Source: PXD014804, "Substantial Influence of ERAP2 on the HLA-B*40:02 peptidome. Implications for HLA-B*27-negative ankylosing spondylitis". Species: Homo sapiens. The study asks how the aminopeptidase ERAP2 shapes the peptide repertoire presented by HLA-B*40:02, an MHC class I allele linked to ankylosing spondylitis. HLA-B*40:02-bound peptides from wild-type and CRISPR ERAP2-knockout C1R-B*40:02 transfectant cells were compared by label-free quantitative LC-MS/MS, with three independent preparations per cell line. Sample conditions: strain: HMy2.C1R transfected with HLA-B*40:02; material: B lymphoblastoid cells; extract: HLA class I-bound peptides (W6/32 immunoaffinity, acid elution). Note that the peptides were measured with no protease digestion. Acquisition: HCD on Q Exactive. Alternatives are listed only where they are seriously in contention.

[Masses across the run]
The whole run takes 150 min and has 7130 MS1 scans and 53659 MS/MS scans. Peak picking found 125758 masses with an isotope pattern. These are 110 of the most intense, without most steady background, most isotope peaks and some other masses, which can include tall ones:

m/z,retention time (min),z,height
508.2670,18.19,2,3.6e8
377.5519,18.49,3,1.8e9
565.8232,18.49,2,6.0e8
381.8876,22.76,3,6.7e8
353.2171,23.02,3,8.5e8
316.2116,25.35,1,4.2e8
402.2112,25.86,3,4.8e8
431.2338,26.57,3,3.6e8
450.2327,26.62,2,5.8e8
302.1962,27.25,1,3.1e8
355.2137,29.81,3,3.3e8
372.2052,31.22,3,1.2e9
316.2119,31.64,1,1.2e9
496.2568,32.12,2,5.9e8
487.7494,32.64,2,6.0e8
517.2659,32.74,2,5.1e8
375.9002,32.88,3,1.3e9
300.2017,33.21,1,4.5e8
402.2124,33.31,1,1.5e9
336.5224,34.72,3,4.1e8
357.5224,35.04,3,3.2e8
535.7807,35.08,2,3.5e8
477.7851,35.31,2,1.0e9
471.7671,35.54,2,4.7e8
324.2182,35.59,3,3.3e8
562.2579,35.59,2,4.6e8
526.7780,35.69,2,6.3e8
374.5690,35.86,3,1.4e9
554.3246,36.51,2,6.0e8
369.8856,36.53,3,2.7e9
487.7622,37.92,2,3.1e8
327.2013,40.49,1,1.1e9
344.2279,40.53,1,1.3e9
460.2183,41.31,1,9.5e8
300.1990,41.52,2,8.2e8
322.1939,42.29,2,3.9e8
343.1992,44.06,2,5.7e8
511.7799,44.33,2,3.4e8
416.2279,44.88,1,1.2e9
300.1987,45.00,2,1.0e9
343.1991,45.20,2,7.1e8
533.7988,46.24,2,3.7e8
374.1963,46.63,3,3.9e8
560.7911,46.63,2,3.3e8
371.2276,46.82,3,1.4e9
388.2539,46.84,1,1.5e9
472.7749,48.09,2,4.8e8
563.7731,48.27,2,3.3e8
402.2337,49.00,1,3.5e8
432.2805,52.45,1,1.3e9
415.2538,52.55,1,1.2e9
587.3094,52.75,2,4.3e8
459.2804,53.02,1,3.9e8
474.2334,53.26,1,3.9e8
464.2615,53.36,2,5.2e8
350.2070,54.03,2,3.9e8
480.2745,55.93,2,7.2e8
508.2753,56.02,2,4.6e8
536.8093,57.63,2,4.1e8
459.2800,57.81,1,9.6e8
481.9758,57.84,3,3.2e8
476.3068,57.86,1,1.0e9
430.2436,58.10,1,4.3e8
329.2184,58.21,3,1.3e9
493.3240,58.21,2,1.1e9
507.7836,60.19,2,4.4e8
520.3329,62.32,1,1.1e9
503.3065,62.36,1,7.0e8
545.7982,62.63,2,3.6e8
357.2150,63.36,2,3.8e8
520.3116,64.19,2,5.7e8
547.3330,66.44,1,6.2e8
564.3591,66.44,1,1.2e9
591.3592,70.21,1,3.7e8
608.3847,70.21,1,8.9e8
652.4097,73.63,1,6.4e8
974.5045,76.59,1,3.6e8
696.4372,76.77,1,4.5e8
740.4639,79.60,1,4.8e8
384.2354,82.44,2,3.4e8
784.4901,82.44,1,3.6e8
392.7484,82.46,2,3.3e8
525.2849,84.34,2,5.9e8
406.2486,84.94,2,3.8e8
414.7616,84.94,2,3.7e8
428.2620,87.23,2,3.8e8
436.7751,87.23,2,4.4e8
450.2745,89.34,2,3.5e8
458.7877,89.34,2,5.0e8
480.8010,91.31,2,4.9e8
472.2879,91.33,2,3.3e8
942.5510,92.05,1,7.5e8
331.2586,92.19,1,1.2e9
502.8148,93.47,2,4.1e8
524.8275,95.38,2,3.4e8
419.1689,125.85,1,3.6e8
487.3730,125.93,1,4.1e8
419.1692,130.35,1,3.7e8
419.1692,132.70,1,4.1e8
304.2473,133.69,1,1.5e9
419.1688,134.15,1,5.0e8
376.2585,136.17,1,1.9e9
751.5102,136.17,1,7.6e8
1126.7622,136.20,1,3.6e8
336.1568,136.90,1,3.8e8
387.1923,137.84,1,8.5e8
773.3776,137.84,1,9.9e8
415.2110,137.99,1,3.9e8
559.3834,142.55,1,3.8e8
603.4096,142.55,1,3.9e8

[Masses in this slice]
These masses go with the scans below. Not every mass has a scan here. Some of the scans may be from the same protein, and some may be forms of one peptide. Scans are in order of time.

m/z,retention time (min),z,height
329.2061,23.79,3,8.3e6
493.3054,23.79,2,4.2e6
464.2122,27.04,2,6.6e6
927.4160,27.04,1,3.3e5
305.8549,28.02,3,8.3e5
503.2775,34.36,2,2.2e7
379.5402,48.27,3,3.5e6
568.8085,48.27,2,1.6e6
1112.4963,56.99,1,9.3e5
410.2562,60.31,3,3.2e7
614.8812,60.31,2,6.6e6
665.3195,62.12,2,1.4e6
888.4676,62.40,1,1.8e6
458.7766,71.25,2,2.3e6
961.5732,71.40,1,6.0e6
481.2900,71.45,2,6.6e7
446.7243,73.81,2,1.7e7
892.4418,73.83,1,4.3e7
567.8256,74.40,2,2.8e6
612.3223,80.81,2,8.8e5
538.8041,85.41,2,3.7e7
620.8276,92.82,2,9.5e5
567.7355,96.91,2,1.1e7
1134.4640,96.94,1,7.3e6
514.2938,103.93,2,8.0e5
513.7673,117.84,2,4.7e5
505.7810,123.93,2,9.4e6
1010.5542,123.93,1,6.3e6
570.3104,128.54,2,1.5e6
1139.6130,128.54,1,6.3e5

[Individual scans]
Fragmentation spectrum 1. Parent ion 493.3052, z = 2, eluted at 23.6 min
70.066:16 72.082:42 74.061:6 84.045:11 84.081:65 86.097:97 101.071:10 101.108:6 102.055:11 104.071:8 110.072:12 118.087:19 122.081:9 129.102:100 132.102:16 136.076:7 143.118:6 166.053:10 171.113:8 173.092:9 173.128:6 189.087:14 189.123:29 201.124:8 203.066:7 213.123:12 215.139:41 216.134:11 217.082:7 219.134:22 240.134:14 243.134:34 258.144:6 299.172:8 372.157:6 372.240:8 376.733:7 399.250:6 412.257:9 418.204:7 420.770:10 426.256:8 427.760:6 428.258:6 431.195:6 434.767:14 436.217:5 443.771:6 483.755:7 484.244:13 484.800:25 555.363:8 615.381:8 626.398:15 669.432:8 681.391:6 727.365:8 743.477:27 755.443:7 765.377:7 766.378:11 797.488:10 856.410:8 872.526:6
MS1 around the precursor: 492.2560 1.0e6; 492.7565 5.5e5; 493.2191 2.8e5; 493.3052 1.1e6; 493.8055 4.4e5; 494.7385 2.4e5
Matches:
#1 LEKKAVQAV, secure
Source protein: Cytoplasmic 60S subunit biogenesis factor ZNF622 (ZNF622, Q969S3)
Fragment ions:
Imm-L/I 86.097
Imm-K-NH3 84.081
Imm-V 72.082
a2 215.139
b2 243.134
y2 189.123
y7 743.477
y1 118.087
b8²⁺ 434.767
int. EK-H2O 240.134
Imm-E-H2O 84.045
Imm-E 102.055
b7 797.488
Imm-Q 101.071
y3-H2O 299.172
y7²⁺ 372.240
b8-NH3²⁺ 426.256
y6 615.381
b6 669.432
y2-H2O 171.113
int. EK 258.144
y8-H2O²⁺+i 428.258
y8-H2O²⁺ 427.760
Imm-K 101.108
b7²⁺ 399.250
y8 872.526

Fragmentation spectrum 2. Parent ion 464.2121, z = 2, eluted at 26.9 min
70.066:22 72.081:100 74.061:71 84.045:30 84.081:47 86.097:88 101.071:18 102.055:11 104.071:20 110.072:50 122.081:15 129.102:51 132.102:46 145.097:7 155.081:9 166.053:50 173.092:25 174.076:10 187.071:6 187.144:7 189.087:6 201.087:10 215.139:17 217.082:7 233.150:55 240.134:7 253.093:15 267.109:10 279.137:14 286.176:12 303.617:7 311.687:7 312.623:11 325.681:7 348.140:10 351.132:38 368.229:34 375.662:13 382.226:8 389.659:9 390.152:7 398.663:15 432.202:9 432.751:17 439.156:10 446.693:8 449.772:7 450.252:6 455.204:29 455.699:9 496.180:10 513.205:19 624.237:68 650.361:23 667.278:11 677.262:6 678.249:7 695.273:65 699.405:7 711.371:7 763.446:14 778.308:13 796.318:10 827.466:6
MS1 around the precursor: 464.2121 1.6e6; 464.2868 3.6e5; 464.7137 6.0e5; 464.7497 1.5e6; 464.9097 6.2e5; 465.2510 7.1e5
Matches:
#1 HDADGQATL, secure
Source protein: 26S proteasome non-ATPase regulatory subunit 3 (PSMD3, O43242)
Fragment ions:
Imm-L/I 86.097
Imm-T 74.061
b6 624.237
b7 695.273
y2 233.150
Imm-H 110.072
y1 132.102
Imm-Q-NH3 84.045
parent-H2O²⁺ 455.204
int. AT 173.092
Imm-Q 101.071
y2-H2O 215.139
b2 253.093
b8²⁺ 398.663
b8-H2O 778.308
y3-H2O 286.176
b6²⁺ 312.623
a7 667.278
b4 439.156
b7²⁺ 348.140
b8 796.318
b5 496.180
parent-NH3²⁺ 455.699
int. AT-H2O 155.081
b8-H2O²⁺ 389.659
b7-NH3 678.249
int. AT-CO 145.097
b8-NH3²⁺ 390.152
b6-H2O²⁺ 303.617
int. DA 187.071
b7-H2O 677.262

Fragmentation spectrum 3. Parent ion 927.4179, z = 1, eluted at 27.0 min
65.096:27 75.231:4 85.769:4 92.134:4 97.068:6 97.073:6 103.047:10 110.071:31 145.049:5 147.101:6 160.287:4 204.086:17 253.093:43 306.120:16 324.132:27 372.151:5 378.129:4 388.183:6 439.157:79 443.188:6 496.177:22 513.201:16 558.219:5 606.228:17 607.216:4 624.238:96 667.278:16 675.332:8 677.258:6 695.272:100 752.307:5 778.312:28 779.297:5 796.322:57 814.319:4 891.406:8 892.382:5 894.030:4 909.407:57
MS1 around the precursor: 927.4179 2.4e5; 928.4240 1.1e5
The same neutral mass as scan 2, in a different charge state and at about the same time. Shared peaks include that scan's b2, b4, b5, b6, b7 and b8.
Matches:
#1 HDADGQATL, secure
Source protein: 26S proteasome non-ATPase regulatory subunit 3 (PSMD3, O43242)
Fragment ions:
b7 695.272
b6 624.238
b4 439.157
parent-H2O 909.407
b8 796.322
b2 253.093
Imm-H 110.071
b8-H2O 778.312
b3 324.132
b5 496.177
b6-H2O 606.228
a7 667.278
y7 675.332
b7-H2O 677.258
b8-NH3 779.297
int. ADGQ 372.151
b6-NH3 607.216

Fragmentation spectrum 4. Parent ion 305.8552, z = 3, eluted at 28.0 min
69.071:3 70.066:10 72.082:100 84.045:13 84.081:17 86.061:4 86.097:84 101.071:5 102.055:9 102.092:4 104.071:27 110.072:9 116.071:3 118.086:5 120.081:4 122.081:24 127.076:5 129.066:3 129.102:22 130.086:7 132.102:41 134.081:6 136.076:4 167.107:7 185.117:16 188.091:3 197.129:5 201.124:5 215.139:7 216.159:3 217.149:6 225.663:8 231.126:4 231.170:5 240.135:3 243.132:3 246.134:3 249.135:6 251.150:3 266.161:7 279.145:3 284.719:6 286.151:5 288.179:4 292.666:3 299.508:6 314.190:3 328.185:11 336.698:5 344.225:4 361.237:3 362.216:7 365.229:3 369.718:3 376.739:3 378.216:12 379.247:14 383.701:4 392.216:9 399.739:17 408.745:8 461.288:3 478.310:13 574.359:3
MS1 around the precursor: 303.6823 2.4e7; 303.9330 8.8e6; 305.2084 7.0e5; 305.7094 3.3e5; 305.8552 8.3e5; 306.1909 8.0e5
Matches:
#1 VELEKKAV, probable
Source protein: Cytoplasmic 60S subunit biogenesis factor ZNF622 (ZNF622, Q969S3)
Fragment ions:
Imm-V 72.082
Imm-L/I 86.097
b7²⁺ 399.739
Imm-K-NH3 84.081
Imm-E-H2O 84.045
Imm-E 102.055
y7²⁺ 408.745
y1 118.086
a2 201.124
y6²⁺ 344.225
y5 574.359

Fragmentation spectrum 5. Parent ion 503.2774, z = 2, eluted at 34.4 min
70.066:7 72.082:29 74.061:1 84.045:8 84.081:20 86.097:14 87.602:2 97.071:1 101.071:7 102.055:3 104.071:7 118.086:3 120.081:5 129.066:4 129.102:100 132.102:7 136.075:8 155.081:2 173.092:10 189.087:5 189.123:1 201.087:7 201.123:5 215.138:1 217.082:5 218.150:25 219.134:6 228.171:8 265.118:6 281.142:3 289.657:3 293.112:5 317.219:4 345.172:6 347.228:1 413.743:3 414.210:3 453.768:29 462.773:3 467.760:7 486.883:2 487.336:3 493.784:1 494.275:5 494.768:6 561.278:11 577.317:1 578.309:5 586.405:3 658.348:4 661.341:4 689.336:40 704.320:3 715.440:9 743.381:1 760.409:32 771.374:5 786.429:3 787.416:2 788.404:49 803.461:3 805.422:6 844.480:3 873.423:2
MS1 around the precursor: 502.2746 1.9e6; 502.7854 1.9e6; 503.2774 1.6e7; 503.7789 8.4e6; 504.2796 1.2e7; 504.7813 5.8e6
Matches:
#1 REAGFQVKA, probable
Source protein: Fc receptor-like A (FCRLA, Q7L513)
Fragment ions:
b7 788.404
b6 689.336
a7 760.409
Imm-V 72.082
y2 218.150
Imm-K-NH3 84.081
b5 561.278
Imm-E-H2O 84.045
Imm-Q 101.071
parent-NH3²⁺ 494.768
b6²⁺ 345.172
b7-NH3 771.374
Imm-F 120.081
y2-NH3 201.123
parent-H2O²⁺ 494.275
a6 661.341
y3 317.219
b4 414.210
Imm-E 102.055
b5²⁺ 281.142

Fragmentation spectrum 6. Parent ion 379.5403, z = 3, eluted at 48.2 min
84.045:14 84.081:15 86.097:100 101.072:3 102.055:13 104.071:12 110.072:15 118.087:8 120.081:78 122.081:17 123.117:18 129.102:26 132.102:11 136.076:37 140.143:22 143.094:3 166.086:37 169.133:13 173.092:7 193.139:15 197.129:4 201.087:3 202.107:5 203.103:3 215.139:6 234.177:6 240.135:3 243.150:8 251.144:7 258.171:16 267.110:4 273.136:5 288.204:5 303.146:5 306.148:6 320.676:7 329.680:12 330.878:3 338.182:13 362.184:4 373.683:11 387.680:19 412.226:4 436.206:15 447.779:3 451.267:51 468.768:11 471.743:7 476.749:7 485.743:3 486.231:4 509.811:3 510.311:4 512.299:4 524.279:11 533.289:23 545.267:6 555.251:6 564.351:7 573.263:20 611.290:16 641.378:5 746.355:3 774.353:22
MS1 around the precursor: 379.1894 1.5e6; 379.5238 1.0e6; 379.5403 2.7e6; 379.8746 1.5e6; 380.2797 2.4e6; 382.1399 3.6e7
Matches:
#1 AERESIYRL, probable
#2 AERESLYRL, outside chance
The I/L forms fit the peaks equally well.
Source protein: [F-actin]-monooxygenase MICAL3 (MICAL3, Q7RTP6) (or a close relative)
Fragment ions for the first candidate:
Imm-L/I 86.097
y3 451.267
Imm-Y 136.076
y8²⁺ 533.289
b5 573.263
Imm-E-H2O 84.045
Imm-E 102.055
y1 132.102
y7²⁺ 468.768
y8-H2O²⁺ 524.279
y4 564.351
a2 173.092
a5 545.267
b5-H2O 555.251
y2 288.204
b4 486.231
b2 201.087

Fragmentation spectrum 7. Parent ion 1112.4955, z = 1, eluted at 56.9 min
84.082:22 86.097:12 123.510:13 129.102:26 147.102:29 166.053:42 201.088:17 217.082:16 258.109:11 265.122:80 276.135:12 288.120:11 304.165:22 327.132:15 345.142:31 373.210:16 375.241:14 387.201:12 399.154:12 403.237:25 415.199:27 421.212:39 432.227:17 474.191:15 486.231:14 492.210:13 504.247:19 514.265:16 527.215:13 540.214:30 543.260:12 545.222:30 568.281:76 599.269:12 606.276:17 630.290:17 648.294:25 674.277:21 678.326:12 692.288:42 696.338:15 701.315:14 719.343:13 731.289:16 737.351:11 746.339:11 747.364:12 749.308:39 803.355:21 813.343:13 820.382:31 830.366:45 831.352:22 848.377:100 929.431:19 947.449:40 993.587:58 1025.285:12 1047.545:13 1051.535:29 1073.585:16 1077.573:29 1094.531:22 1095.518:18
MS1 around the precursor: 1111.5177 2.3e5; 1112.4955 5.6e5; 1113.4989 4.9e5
Matches:
#1 AESEQFGVVM(ox), secure
Source protein: Protein diaphanous homolog 1 (DIAPH1, O60610)
Fragment ions:
b8 848.377
y2 265.122
y5 568.281
b8-H2O 830.366
b6 692.288
y1 166.053
b9 947.449
y4 421.212
b7 749.308
int. SEQ 345.142
a8 820.382
b5 545.222
b8-NH3 831.352
int. FGV 304.165
b6-H2O 674.277
b9-H2O 929.431
int. QFGV 432.227
b2 201.088
int. ES 217.082
y6 696.338
int. SEQ-H2O 327.132
int. SEQF 492.210
b5-H2O 527.215
int. QF 276.135
int. EQ 258.109
b3 288.120

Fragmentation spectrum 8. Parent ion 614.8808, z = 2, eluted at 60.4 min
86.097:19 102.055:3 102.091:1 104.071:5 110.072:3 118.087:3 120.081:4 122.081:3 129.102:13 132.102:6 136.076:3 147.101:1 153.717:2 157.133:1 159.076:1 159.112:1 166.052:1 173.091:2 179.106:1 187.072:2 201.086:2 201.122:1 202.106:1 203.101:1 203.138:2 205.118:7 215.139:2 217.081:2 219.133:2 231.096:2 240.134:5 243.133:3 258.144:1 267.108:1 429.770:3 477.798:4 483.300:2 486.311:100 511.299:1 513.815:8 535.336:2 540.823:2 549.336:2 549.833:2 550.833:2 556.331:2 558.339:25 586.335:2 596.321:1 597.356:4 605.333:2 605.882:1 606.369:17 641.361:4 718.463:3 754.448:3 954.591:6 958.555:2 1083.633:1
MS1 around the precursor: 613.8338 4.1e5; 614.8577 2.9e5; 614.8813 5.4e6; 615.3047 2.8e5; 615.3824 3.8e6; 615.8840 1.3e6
Matches:
#1 KEPRFVLRAL, secure
Source protein: 26S proteasome non-ATPase regulatory subunit 3 (PSMD3, O43242)
Fragment ions:
y8²⁺ 486.311
Imm-L/I 86.097
parent-NH3²⁺ 606.369
b8²⁺ 513.815
y8-NH3 954.591
y1 132.102
b2-H2O 240.134
Imm-F 120.081
y8-NH3²⁺ 477.798
y6 718.463
Imm-E 102.055
y9²⁺ 550.833
b9²⁺+i 549.833
b9-NH3²⁺ 540.823
a4 483.300
y2 203.138
b9²⁺ 549.336
y9-NH3 1083.633
b2 258.144
b4 511.299

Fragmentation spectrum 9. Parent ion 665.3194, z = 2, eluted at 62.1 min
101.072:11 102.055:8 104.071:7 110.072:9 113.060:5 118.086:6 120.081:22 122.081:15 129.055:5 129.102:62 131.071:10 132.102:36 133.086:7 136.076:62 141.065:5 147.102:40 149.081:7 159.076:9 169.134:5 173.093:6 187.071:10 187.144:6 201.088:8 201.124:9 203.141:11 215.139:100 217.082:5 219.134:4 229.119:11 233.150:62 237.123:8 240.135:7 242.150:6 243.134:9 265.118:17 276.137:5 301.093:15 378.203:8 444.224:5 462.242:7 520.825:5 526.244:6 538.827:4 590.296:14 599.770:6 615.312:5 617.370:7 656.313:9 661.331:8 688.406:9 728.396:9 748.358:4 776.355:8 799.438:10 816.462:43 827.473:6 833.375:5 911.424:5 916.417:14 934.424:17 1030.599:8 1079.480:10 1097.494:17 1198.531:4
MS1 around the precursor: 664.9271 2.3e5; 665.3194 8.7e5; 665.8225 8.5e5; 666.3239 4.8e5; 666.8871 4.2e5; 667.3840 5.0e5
Matches:
#1 GEKFQADGTYTL, secure
Source protein: 26S proteasome non-ATPase regulatory subunit 3 (PSMD3, O43242)
Fragment ions:
y2-H2O 215.139
Imm-Y 136.076
y2 233.150
y1 132.102
Imm-F 120.081
int. TY 265.118
b10 1097.494
b9 934.424
b5 590.296
b9-H2O 916.417
Imm-Q 101.072
b10-H2O 1079.480
b2 187.071
a2 159.076
parent-H2O²⁺ 656.313
b6 661.331
Imm-E 102.055
int. TY-CO 237.123
b7 776.355
y3-H2O 378.203
b4 462.242
b11²⁺ 599.770
b4-H2O 444.224
int. FQ 276.137
b8 833.375
b11 1198.531
a7 748.358

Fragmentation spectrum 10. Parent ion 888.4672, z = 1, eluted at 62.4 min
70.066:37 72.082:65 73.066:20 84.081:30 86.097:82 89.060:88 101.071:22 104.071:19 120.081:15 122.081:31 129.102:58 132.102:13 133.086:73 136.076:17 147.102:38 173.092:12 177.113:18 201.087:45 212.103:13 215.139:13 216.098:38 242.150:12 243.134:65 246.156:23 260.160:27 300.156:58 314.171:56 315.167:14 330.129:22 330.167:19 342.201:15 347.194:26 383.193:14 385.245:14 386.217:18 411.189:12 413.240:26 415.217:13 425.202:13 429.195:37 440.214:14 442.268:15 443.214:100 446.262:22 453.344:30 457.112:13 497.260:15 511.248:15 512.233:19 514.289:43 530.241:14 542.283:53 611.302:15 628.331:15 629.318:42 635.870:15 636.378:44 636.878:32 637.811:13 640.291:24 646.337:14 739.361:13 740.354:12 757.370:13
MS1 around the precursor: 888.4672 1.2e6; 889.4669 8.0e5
Matches:
#1 LEAEVSQL, secure
Source protein: Protein diaphanous homolog 1 (DIAPH1, O60610)
Fragment ions:
b4 443.214
Imm-L/I 86.097
Imm-V 72.082
b2 243.134
int. AEV 300.156
b3 314.171
b5 542.283
a5 514.289
b6 629.318
int. EAEV 429.195
y2 260.160
y3 347.194
Imm-Q 101.071
int. EAE 330.129
y4 446.262
b6-H2O 611.302
y6-H2O 628.331
int. VSQ 315.167
y6 646.337
a2 215.139
b4-H2O 425.202
b7-H2O 739.361
b7 757.370
y1 132.102
a4 415.217
y2-H2O 242.150

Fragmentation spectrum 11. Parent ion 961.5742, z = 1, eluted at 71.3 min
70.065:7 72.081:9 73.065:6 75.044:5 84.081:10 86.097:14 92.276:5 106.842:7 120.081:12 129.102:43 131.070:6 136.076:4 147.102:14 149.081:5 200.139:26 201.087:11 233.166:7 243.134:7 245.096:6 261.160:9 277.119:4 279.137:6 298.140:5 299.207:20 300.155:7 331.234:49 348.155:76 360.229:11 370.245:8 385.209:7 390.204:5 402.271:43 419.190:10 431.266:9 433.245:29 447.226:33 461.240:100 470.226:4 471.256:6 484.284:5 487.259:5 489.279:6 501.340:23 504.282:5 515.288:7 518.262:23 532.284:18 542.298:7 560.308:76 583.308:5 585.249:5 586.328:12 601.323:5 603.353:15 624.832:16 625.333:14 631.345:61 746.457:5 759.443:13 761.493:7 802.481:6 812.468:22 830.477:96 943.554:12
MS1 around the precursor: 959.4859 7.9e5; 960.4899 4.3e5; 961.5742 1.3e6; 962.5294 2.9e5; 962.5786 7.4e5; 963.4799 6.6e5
Matches:
#1 AEFIVAKAI, secure
Source protein: 26S proteasome non-ATPase regulatory subunit 3 (PSMD3, O43242)
Fragment ions:
b4 461.240
b8 830.477
b3 348.155
b5 560.308
b6 631.345
y3 331.234
y4 402.271
a4 433.245
int. AK 200.139
y5 501.340
b8-H2O 812.468
int. VAK 299.207
a6 603.353
Imm-L/I 86.097
b7 759.443
Imm-F 120.081
parent-H2O 943.554
b2 201.087
int. FIV 360.229
Imm-K-NH3 84.081
int. FI 261.160
int. FIVA 431.266
Imm-V 72.081
int. VAKA 370.245
b5-H2O 542.298
y7 761.493
int. FI-CO 233.166
a8 802.481
int. EFI 390.204
int. EF 277.119

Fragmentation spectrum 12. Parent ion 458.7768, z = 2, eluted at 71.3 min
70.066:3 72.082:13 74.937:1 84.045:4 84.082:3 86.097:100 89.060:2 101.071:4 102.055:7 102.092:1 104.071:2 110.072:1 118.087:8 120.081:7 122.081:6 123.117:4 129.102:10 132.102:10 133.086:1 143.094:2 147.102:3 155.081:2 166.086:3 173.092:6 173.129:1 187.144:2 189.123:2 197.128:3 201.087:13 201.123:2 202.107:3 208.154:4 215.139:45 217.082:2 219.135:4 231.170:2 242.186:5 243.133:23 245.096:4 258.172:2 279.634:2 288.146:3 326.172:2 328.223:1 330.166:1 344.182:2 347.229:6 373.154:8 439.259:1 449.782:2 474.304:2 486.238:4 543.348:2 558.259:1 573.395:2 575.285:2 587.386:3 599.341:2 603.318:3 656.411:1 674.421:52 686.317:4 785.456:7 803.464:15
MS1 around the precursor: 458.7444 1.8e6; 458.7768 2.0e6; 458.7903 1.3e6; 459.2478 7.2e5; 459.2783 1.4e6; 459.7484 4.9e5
Matches:
#1 LESLRVSL, secure
Source protein: Protein diaphanous homolog 1 (DIAPH1, O60610) (or a close relative)
Fragment ions:
Imm-L/I 86.097
y6 674.421
a2 215.139
b2 243.133
y7 803.464
Imm-V 72.082
y1 132.102
Imm-E 102.055
b7 785.456
Imm-E-H2O 84.045
y2 219.135
y5 587.386
y4 474.304
int. ES 217.082
y2-H2O 201.123
y6-H2O 656.411
b3 330.166

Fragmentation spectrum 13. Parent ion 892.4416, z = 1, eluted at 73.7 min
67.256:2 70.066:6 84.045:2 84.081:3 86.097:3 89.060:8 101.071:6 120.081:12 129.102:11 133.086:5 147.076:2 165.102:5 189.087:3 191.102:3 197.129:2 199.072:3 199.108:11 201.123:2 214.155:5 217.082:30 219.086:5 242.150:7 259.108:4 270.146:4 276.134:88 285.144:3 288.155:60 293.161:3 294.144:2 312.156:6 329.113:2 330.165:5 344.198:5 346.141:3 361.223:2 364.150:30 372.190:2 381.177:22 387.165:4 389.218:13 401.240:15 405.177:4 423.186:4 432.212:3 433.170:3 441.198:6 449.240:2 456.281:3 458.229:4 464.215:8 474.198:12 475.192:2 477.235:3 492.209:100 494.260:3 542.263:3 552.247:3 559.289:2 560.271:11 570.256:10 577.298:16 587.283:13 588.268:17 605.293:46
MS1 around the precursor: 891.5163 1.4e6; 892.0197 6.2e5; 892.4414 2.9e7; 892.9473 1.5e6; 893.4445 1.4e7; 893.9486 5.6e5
Matches:
#1 SEFQIPTA, secure
Source protein: Fc receptor-like A (FCRLA, Q7L513)
Fragment ions:
b4 492.209
int. FQ 276.134
y3 288.155
b5 605.293
b3 364.150
b2 217.082
b5-NH3 588.268
a5 577.298
y4 401.240
b5-H2O 587.283
int. FQI 389.218
b4-H2O 474.198
Imm-F 120.081
int. PT 199.108
a4 464.215
int. QI 242.150
Imm-Q 101.071
Imm-P 70.066
int. QI-CO 214.155
int. EFQ 405.177
int. EFQ-H2O 387.165
y3-H2O 270.146
y2 191.102
Imm-L/I 86.097
a2 189.087
Imm-E-H2O 84.045

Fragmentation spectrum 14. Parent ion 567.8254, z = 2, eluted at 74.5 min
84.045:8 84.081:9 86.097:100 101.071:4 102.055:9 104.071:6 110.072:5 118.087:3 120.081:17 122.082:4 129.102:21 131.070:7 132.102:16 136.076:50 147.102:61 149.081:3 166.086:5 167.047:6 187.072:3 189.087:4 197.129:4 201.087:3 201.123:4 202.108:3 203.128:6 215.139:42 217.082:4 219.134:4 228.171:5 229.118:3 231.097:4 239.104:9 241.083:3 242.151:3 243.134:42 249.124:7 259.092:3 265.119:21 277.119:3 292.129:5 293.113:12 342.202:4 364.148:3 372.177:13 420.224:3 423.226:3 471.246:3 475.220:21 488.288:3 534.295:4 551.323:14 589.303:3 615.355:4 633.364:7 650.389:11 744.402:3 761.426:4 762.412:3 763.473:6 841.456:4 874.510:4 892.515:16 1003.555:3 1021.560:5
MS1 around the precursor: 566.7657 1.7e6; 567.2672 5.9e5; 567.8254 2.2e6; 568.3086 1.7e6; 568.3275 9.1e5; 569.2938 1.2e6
Matches:
#1 IEELVKYQL, secure
Source protein: Double-strand break repair protein MRE11 (MRE11, P49959)
Fragment ions:
Imm-L/I 86.097
Imm-Y 136.076
a2 215.139
b2 243.134
y7 892.515
y1 132.102
y4 551.323
b3 372.177
y5 650.389
Imm-K-NH3 84.081
Imm-E 102.055
Imm-E-H2O 84.045
y5-NH3 633.364
y6 763.473
y8 1021.560
int. VK 228.171
int. YQ 292.129
int. EE-CO 231.097
Imm-Q 101.071
y7-H2O 874.510
y4-NH3 534.295
int. ELV 342.202
y2-H2O 242.151
int. EELV 471.246
b8 1003.555
int. EE 259.092
int. KYQ 420.224
y3 423.226
int. EE-H2O 241.083

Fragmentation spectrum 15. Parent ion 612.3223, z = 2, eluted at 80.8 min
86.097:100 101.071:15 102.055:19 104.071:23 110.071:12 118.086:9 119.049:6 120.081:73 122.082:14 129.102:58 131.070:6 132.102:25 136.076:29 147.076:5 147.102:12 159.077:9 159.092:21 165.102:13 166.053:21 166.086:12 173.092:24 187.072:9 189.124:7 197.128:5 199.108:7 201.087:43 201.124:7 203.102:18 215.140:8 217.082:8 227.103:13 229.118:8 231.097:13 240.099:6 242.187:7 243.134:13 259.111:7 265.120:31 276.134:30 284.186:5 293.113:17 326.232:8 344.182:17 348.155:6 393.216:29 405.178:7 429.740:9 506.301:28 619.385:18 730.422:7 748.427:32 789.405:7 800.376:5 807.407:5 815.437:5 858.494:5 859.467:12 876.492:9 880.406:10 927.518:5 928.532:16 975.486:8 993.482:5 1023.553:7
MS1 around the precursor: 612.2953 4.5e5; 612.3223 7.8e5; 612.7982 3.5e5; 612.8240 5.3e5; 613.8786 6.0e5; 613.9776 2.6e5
Matches:
#1 AEFQELLKVM(ox), secure
Source protein: Protein MIX23 (MIX23, Q4VC31)
Fragment ions:
Imm-L/I 86.097
Imm-F 120.081
b2 201.087
y6 748.427
y2 265.120
int. FQ 276.134
y3 393.216
y4 506.301
a2 173.092
y1 166.053
Imm-E 102.055
y5 619.385
Imm-Q 101.071
int. EL 243.134
y7-NH3 859.467
y7-H2O²⁺ 429.740
y7 876.492
int. EL-CO 215.140
y8 1023.553
int. LK 242.187
int. EFQ 405.178
y6-H2O 730.422
y2-CH4SO 201.124
b3 348.155

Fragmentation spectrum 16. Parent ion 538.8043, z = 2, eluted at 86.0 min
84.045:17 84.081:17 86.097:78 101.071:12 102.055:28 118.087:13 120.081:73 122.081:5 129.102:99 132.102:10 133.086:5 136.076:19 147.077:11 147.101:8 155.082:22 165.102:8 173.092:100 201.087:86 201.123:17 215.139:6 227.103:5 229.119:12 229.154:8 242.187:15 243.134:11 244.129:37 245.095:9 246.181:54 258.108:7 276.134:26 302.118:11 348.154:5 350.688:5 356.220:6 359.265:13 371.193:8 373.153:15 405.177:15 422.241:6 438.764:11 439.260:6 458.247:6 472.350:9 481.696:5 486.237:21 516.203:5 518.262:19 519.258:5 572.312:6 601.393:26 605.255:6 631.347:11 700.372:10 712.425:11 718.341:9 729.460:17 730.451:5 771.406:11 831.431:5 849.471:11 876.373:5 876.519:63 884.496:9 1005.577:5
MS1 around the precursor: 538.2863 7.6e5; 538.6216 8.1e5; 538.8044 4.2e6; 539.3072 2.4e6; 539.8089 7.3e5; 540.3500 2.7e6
Compared with scan 15, this peptide measures about 147.04 Da lighter. The peaks in common include that scan's b2 and b3. Moved by the same mass: that scan's y2 to 118.087 (y1 here), y3 to 246.181 (y2 here), y4 to 359.265 (y3 here), y5 to 472.350 (y4 here), y6 to 601.393 (y5 here).
Matches:
#1 AEFQELLKV, secure
Source protein: Protein MIX23 (MIX23, Q4VC31)
Fragment ions:
a2 173.092
b2 201.087
Imm-L/I 86.097
Imm-F 120.081
y7 876.519
y2 246.181
Imm-E 102.055
int. FQ 276.134
y5 601.393
int. FQEL 518.262
y6 729.460
Imm-K-NH3 84.081
Imm-E-H2O 84.045
int. EFQ 405.177
int. LK 242.187
y1 118.087
y3 359.265
Imm-Q 101.071
y6-NH3 712.425
y7²⁺ 438.764
int. EL 243.134
y4 472.350
b6 718.341
int. QEL 371.193
y2-NH3 229.154
int. QE 258.108
b5 605.255
y6-H2O²⁺ 356.220
int. EL-CO 215.139
b3 348.154
b7 831.431

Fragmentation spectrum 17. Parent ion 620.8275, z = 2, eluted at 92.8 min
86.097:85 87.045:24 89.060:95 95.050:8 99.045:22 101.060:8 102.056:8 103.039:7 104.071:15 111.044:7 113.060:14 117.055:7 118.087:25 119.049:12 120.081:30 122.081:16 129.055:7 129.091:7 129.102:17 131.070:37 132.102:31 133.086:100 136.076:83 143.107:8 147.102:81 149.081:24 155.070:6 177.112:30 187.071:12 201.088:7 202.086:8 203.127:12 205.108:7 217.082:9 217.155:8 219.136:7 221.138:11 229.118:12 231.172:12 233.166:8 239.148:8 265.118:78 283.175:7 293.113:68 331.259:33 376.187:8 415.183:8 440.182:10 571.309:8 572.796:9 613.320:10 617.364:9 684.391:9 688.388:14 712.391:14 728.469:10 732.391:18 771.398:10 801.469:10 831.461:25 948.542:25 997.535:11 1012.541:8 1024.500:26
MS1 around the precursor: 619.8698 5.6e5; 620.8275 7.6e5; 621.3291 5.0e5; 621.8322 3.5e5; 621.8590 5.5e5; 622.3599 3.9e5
Matches:
#1 YEFLDKLDVV, secure
Source protein: 26S proteasome non-ATPase regulatory subunit 3 (PSMD3, O43242)
Fragment ions:
Imm-L/I 86.097
Imm-Y 136.076
a2 265.118
b2 293.113
Imm-F 120.081
b8 1024.500
y8 948.542
y1 118.087
y6 688.388
b3 440.182
y7 801.469
int. FLD 376.187
Imm-E 102.056
y2 217.155

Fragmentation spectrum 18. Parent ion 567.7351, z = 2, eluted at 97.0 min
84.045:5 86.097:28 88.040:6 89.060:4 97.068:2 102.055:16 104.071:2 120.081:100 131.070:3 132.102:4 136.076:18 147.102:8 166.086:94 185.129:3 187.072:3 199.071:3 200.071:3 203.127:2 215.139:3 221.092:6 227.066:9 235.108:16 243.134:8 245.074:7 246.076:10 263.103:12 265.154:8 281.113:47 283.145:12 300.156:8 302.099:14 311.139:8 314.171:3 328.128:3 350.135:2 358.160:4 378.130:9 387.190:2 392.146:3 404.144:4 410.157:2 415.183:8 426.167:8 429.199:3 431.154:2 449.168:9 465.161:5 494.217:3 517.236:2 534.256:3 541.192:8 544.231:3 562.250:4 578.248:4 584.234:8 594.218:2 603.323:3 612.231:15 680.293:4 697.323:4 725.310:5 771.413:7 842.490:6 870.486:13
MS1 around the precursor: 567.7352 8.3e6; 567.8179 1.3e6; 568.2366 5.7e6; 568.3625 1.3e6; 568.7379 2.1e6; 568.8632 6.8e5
Matches:
#1 YFDDALEDF, secure
Source protein: Tetratricopeptide repeat protein 32 (TTC32, Q5I0X7)
Fragment ions:
Imm-F 120.081
y1 166.086
y2 281.113
Imm-L/I 86.097
Imm-Y 136.076
Imm-E 102.055
b5 612.231
int. DDA 302.099
y2-H2O 263.103
a2 283.145
int. FDDA 449.168
int. FDD 378.130
b4 541.192
a5 584.234
int. DAL 300.156
b3 426.167
int. LE 243.134
int. DDAL 415.183
b2 311.139
Imm-D 88.040
Imm-E-H2O 84.045
b6 725.310
a6 697.323
int. LED 358.160
int. DA 187.072
int. AL 185.129
y3-H2O 392.146
int. DALE 429.199
int. ALE 314.171
int. LE-CO 215.139
b5-H2O 594.218
y3 410.157

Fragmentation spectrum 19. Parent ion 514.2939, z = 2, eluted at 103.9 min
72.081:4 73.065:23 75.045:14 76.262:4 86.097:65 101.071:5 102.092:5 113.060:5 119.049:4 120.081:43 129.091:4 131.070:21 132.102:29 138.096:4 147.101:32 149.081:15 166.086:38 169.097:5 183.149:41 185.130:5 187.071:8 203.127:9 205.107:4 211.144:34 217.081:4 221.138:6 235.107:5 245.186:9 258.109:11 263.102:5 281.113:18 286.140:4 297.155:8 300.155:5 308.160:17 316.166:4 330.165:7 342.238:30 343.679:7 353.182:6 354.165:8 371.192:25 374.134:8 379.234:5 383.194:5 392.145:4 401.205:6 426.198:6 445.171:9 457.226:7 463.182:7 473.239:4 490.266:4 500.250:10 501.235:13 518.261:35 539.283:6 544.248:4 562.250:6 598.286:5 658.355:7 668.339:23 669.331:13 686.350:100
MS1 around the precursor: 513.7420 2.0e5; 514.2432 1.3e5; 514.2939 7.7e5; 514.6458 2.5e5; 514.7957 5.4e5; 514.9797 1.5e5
Matches:
#1 QELFPAPIL, secure
Source protein: Fc receptor-like A (FCRLA, Q7L513)
Fragment ions:
b6 686.350
Imm-L/I 86.097
Imm-F 120.081
int. PI-CO 183.149
b4 518.261
int. PI 211.144
y3 342.238
y1 132.102
b3 371.192
b6-H2O 668.339
b4-NH3 501.235
b2 258.109
b4-H2O 500.250
y2 245.186
b3-NH3 354.165
a6 658.355
b3-H2O 353.182
int. PAPI 379.234
b5-NH3 598.286
int. PA 169.097
a1 101.071
a4 490.266
int. FPA 316.166

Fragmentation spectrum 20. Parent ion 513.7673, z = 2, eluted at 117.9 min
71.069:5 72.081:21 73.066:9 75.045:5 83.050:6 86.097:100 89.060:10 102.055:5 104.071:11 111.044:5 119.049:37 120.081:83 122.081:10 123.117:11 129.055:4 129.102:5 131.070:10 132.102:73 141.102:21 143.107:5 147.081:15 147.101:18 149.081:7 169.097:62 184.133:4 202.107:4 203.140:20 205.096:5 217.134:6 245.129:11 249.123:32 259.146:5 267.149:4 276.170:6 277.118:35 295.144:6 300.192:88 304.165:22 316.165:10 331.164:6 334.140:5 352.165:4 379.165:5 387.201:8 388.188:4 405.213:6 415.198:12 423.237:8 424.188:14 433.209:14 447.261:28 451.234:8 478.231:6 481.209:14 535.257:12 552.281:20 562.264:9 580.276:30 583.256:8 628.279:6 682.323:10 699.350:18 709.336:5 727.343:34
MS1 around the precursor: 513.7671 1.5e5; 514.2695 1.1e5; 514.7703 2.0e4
Matches:
#1 FEFGVFPAI, secure
Source protein: Ubiquitin-conjugating enzyme E2 G2 (UBE2G2, P60604)
Fragment ions:
Imm-L/I 86.097
y3 300.192
Imm-F 120.081
y1 132.102
int. PA 169.097
b2 277.118
b6 727.343
a2 249.123
b5 580.276
y4 447.261
int. FGV 304.165
int. PA-CO 141.102
Imm-V 72.081
a5 552.281
y2 203.140
a6 699.350
int. EFGV 433.209
b4 481.209
b3 424.188
int. FP 245.129
int. FPA 316.165
b5-H2O 562.264
int. FGVF 451.234
int. FP-CO 217.134
int. EFG 334.140
b6-H2O 709.336
int. FG 205.096
Imm-E 102.055

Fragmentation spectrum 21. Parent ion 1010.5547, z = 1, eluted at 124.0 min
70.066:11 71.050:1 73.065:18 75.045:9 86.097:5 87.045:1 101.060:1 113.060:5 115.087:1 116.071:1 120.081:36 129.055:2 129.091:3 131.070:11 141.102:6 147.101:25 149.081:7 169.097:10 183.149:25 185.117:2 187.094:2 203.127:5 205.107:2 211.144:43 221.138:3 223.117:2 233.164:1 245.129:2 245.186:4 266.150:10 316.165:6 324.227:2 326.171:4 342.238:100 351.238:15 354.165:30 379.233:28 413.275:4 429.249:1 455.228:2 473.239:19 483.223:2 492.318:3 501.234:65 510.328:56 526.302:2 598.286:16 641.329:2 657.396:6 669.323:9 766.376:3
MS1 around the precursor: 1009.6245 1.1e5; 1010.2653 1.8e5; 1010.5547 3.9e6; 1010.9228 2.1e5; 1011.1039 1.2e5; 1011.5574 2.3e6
Compared with scan 19, this peptide measures about 17.03 Da lighter. The peaks in common include that scan's y2 and y3. Shifted by that mass: scan 19's b3 to 354.165, b4 to 501.234, b6 to 669.323.
Matches:
#1 (pyro)-QELFPAPIL, secure
Source protein: Fc receptor-like A (FCRLA, Q7L513)
Fragment ions:
y3 342.238
b4 501.234
y5 510.328
int. PI 211.144
Imm-F 120.081
b3 354.165
int. PAPI 379.233
int. PI-CO 183.149
a4 473.239
b5 598.286
Imm-P 70.066
int. PA 169.097
int. PAP 266.150
b6 669.323
int. PA-CO 141.102
y6 657.396
int. FPA 316.165
Imm-L/I 86.097
y4 413.275
y2 245.186
a3 326.171
b7 766.376
b4-H2O 483.223
y3-H2O 324.227
a6 641.329
int. FP 245.129
int. LFPA 429.249

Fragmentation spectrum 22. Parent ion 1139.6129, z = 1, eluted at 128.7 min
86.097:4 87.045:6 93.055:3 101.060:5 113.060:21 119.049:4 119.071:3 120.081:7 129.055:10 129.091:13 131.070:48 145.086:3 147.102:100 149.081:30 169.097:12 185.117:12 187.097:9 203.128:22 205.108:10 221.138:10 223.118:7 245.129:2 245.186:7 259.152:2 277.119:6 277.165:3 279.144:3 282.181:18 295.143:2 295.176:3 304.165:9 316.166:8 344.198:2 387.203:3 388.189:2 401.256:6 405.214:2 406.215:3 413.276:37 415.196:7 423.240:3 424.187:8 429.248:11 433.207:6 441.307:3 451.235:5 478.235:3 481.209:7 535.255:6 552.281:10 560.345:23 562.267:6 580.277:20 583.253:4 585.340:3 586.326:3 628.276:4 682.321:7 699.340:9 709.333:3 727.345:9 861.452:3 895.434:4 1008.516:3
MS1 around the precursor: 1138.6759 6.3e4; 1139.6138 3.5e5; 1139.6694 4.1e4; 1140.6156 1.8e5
Compared with scan 20, this peptide measures about 113.09 Da heavier. Shared peaks include that scan's b2, b3, b4, b5 and b6. Moved by the same mass: that scan's y1 to 245.186 (y2 here), y3 to 413.276 (y4 here), y4 to 560.345 (y5 here).
Matches:
#1 FEFGVFPAIL, secure
Source protein: Ubiquitin-conjugating enzyme E2 G2 (UBE2G2, P60604)
Fragment ions:
y4 413.276
y5 560.345
b5 580.277
int. PAI 282.181
int. FPAI 429.248
a5 552.281
b6 727.345
int. FGV 304.165
int. FPA 316.166
b3 424.187
Imm-F 120.081
y2 245.186
b4 481.209
b5-H2O 562.267
b2 277.119
int. EFGV 433.207
int. FGVF 451.235
Imm-L/I 86.097
b8 895.434
b6-H2O 709.333
b9 1008.516
int. VFP 344.198

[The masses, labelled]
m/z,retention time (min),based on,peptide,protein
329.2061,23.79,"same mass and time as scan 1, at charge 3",LEKKAVQAV,ZNF622
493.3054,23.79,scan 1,LEKKAVQAV,ZNF622
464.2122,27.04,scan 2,HDADGQATL,PSMD3
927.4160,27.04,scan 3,HDADGQATL,PSMD3
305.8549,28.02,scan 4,VELEKKAV,ZNF622
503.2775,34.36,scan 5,REAGFQVKA,FCRLA
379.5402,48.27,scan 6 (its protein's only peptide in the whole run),AERESIYRL,MICAL3 (or a close relative) (rests on one peptide)
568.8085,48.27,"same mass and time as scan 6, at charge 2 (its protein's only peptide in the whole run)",AERESIYRL,MICAL3 (or a close relative) (rests on one peptide)
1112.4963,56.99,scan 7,AESEQFGVVM(ox),DIAPH1
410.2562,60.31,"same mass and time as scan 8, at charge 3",KEPRFVLRAL,PSMD3
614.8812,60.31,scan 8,KEPRFVLRAL,PSMD3
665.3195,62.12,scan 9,GEKFQADGTYTL,PSMD3
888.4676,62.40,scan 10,LEAEVSQL,DIAPH1
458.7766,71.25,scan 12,LESLRVSL,DIAPH1 (or a close relative)
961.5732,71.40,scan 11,AEFIVAKAI,PSMD3
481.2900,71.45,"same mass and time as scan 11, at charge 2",AEFIVAKAI,PSMD3
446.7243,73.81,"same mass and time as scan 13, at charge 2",SEFQIPTA,FCRLA
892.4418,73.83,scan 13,SEFQIPTA,FCRLA
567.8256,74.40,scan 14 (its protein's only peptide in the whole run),IEELVKYQL,MRE11 (rests on one peptide)
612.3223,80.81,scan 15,AEFQELLKVM(ox),MIX23
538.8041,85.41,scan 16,AEFQELLKV,MIX23
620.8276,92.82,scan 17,YEFLDKLDVV,PSMD3
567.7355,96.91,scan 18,YFDDALEDF,TTC32
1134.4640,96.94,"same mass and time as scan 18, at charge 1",YFDDALEDF,TTC32
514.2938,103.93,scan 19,QELFPAPIL,FCRLA
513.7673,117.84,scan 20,FEFGVFPAI,UBE2G2
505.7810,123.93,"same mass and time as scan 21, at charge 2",(pyro)-QELFPAPIL,FCRLA
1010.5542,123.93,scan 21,(pyro)-QELFPAPIL,FCRLA
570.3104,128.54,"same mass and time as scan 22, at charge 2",FEFGVFPAIL,UBE2G2
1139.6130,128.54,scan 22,FEFGVFPAIL,UBE2G2

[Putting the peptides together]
- Scans 1 and 4: 2 peptides of Cytoplasmic 60S subunit biogenesis factor ZNF622 (ZNF622, Q969S3). These scans cover residues 92-102 of its 477 residues.
- Scans 2, 3, 8, 9, 11 and 17: 5 peptides of 26S proteasome non-ATPase regulatory subunit 3 (PSMD3, O43242). These scans cover residues 89-98, 218-227, 242-250, 383-394 and 434-442 of its 534 residues.
- Scans 5, 13, 19 and 21: 3 peptides of Fc receptor-like A (FCRLA, Q7L513). These scans cover residues 56-64, 166-174 and 223-230 of its 359 residues.
- Scans 7, 10 and 12: 3 peptides of Protein diaphanous homolog 1 (DIAPH1, O60610). These scans cover residues 165-172, 537-544 and 918-927 of its 1272 residues. 1 of the peptides could also come from a close relative.
- Scans 15 and 16: 2 peptides of Protein MIX23 (MIX23, Q4VC31). These scans cover residues 14-23 of its 144 residues.
- Scans 20 and 22: 2 peptides of Ubiquitin-conjugating enzyme E2 G2 (UBE2G2, P60604). These scans cover residues 49-58 of its 165 residues.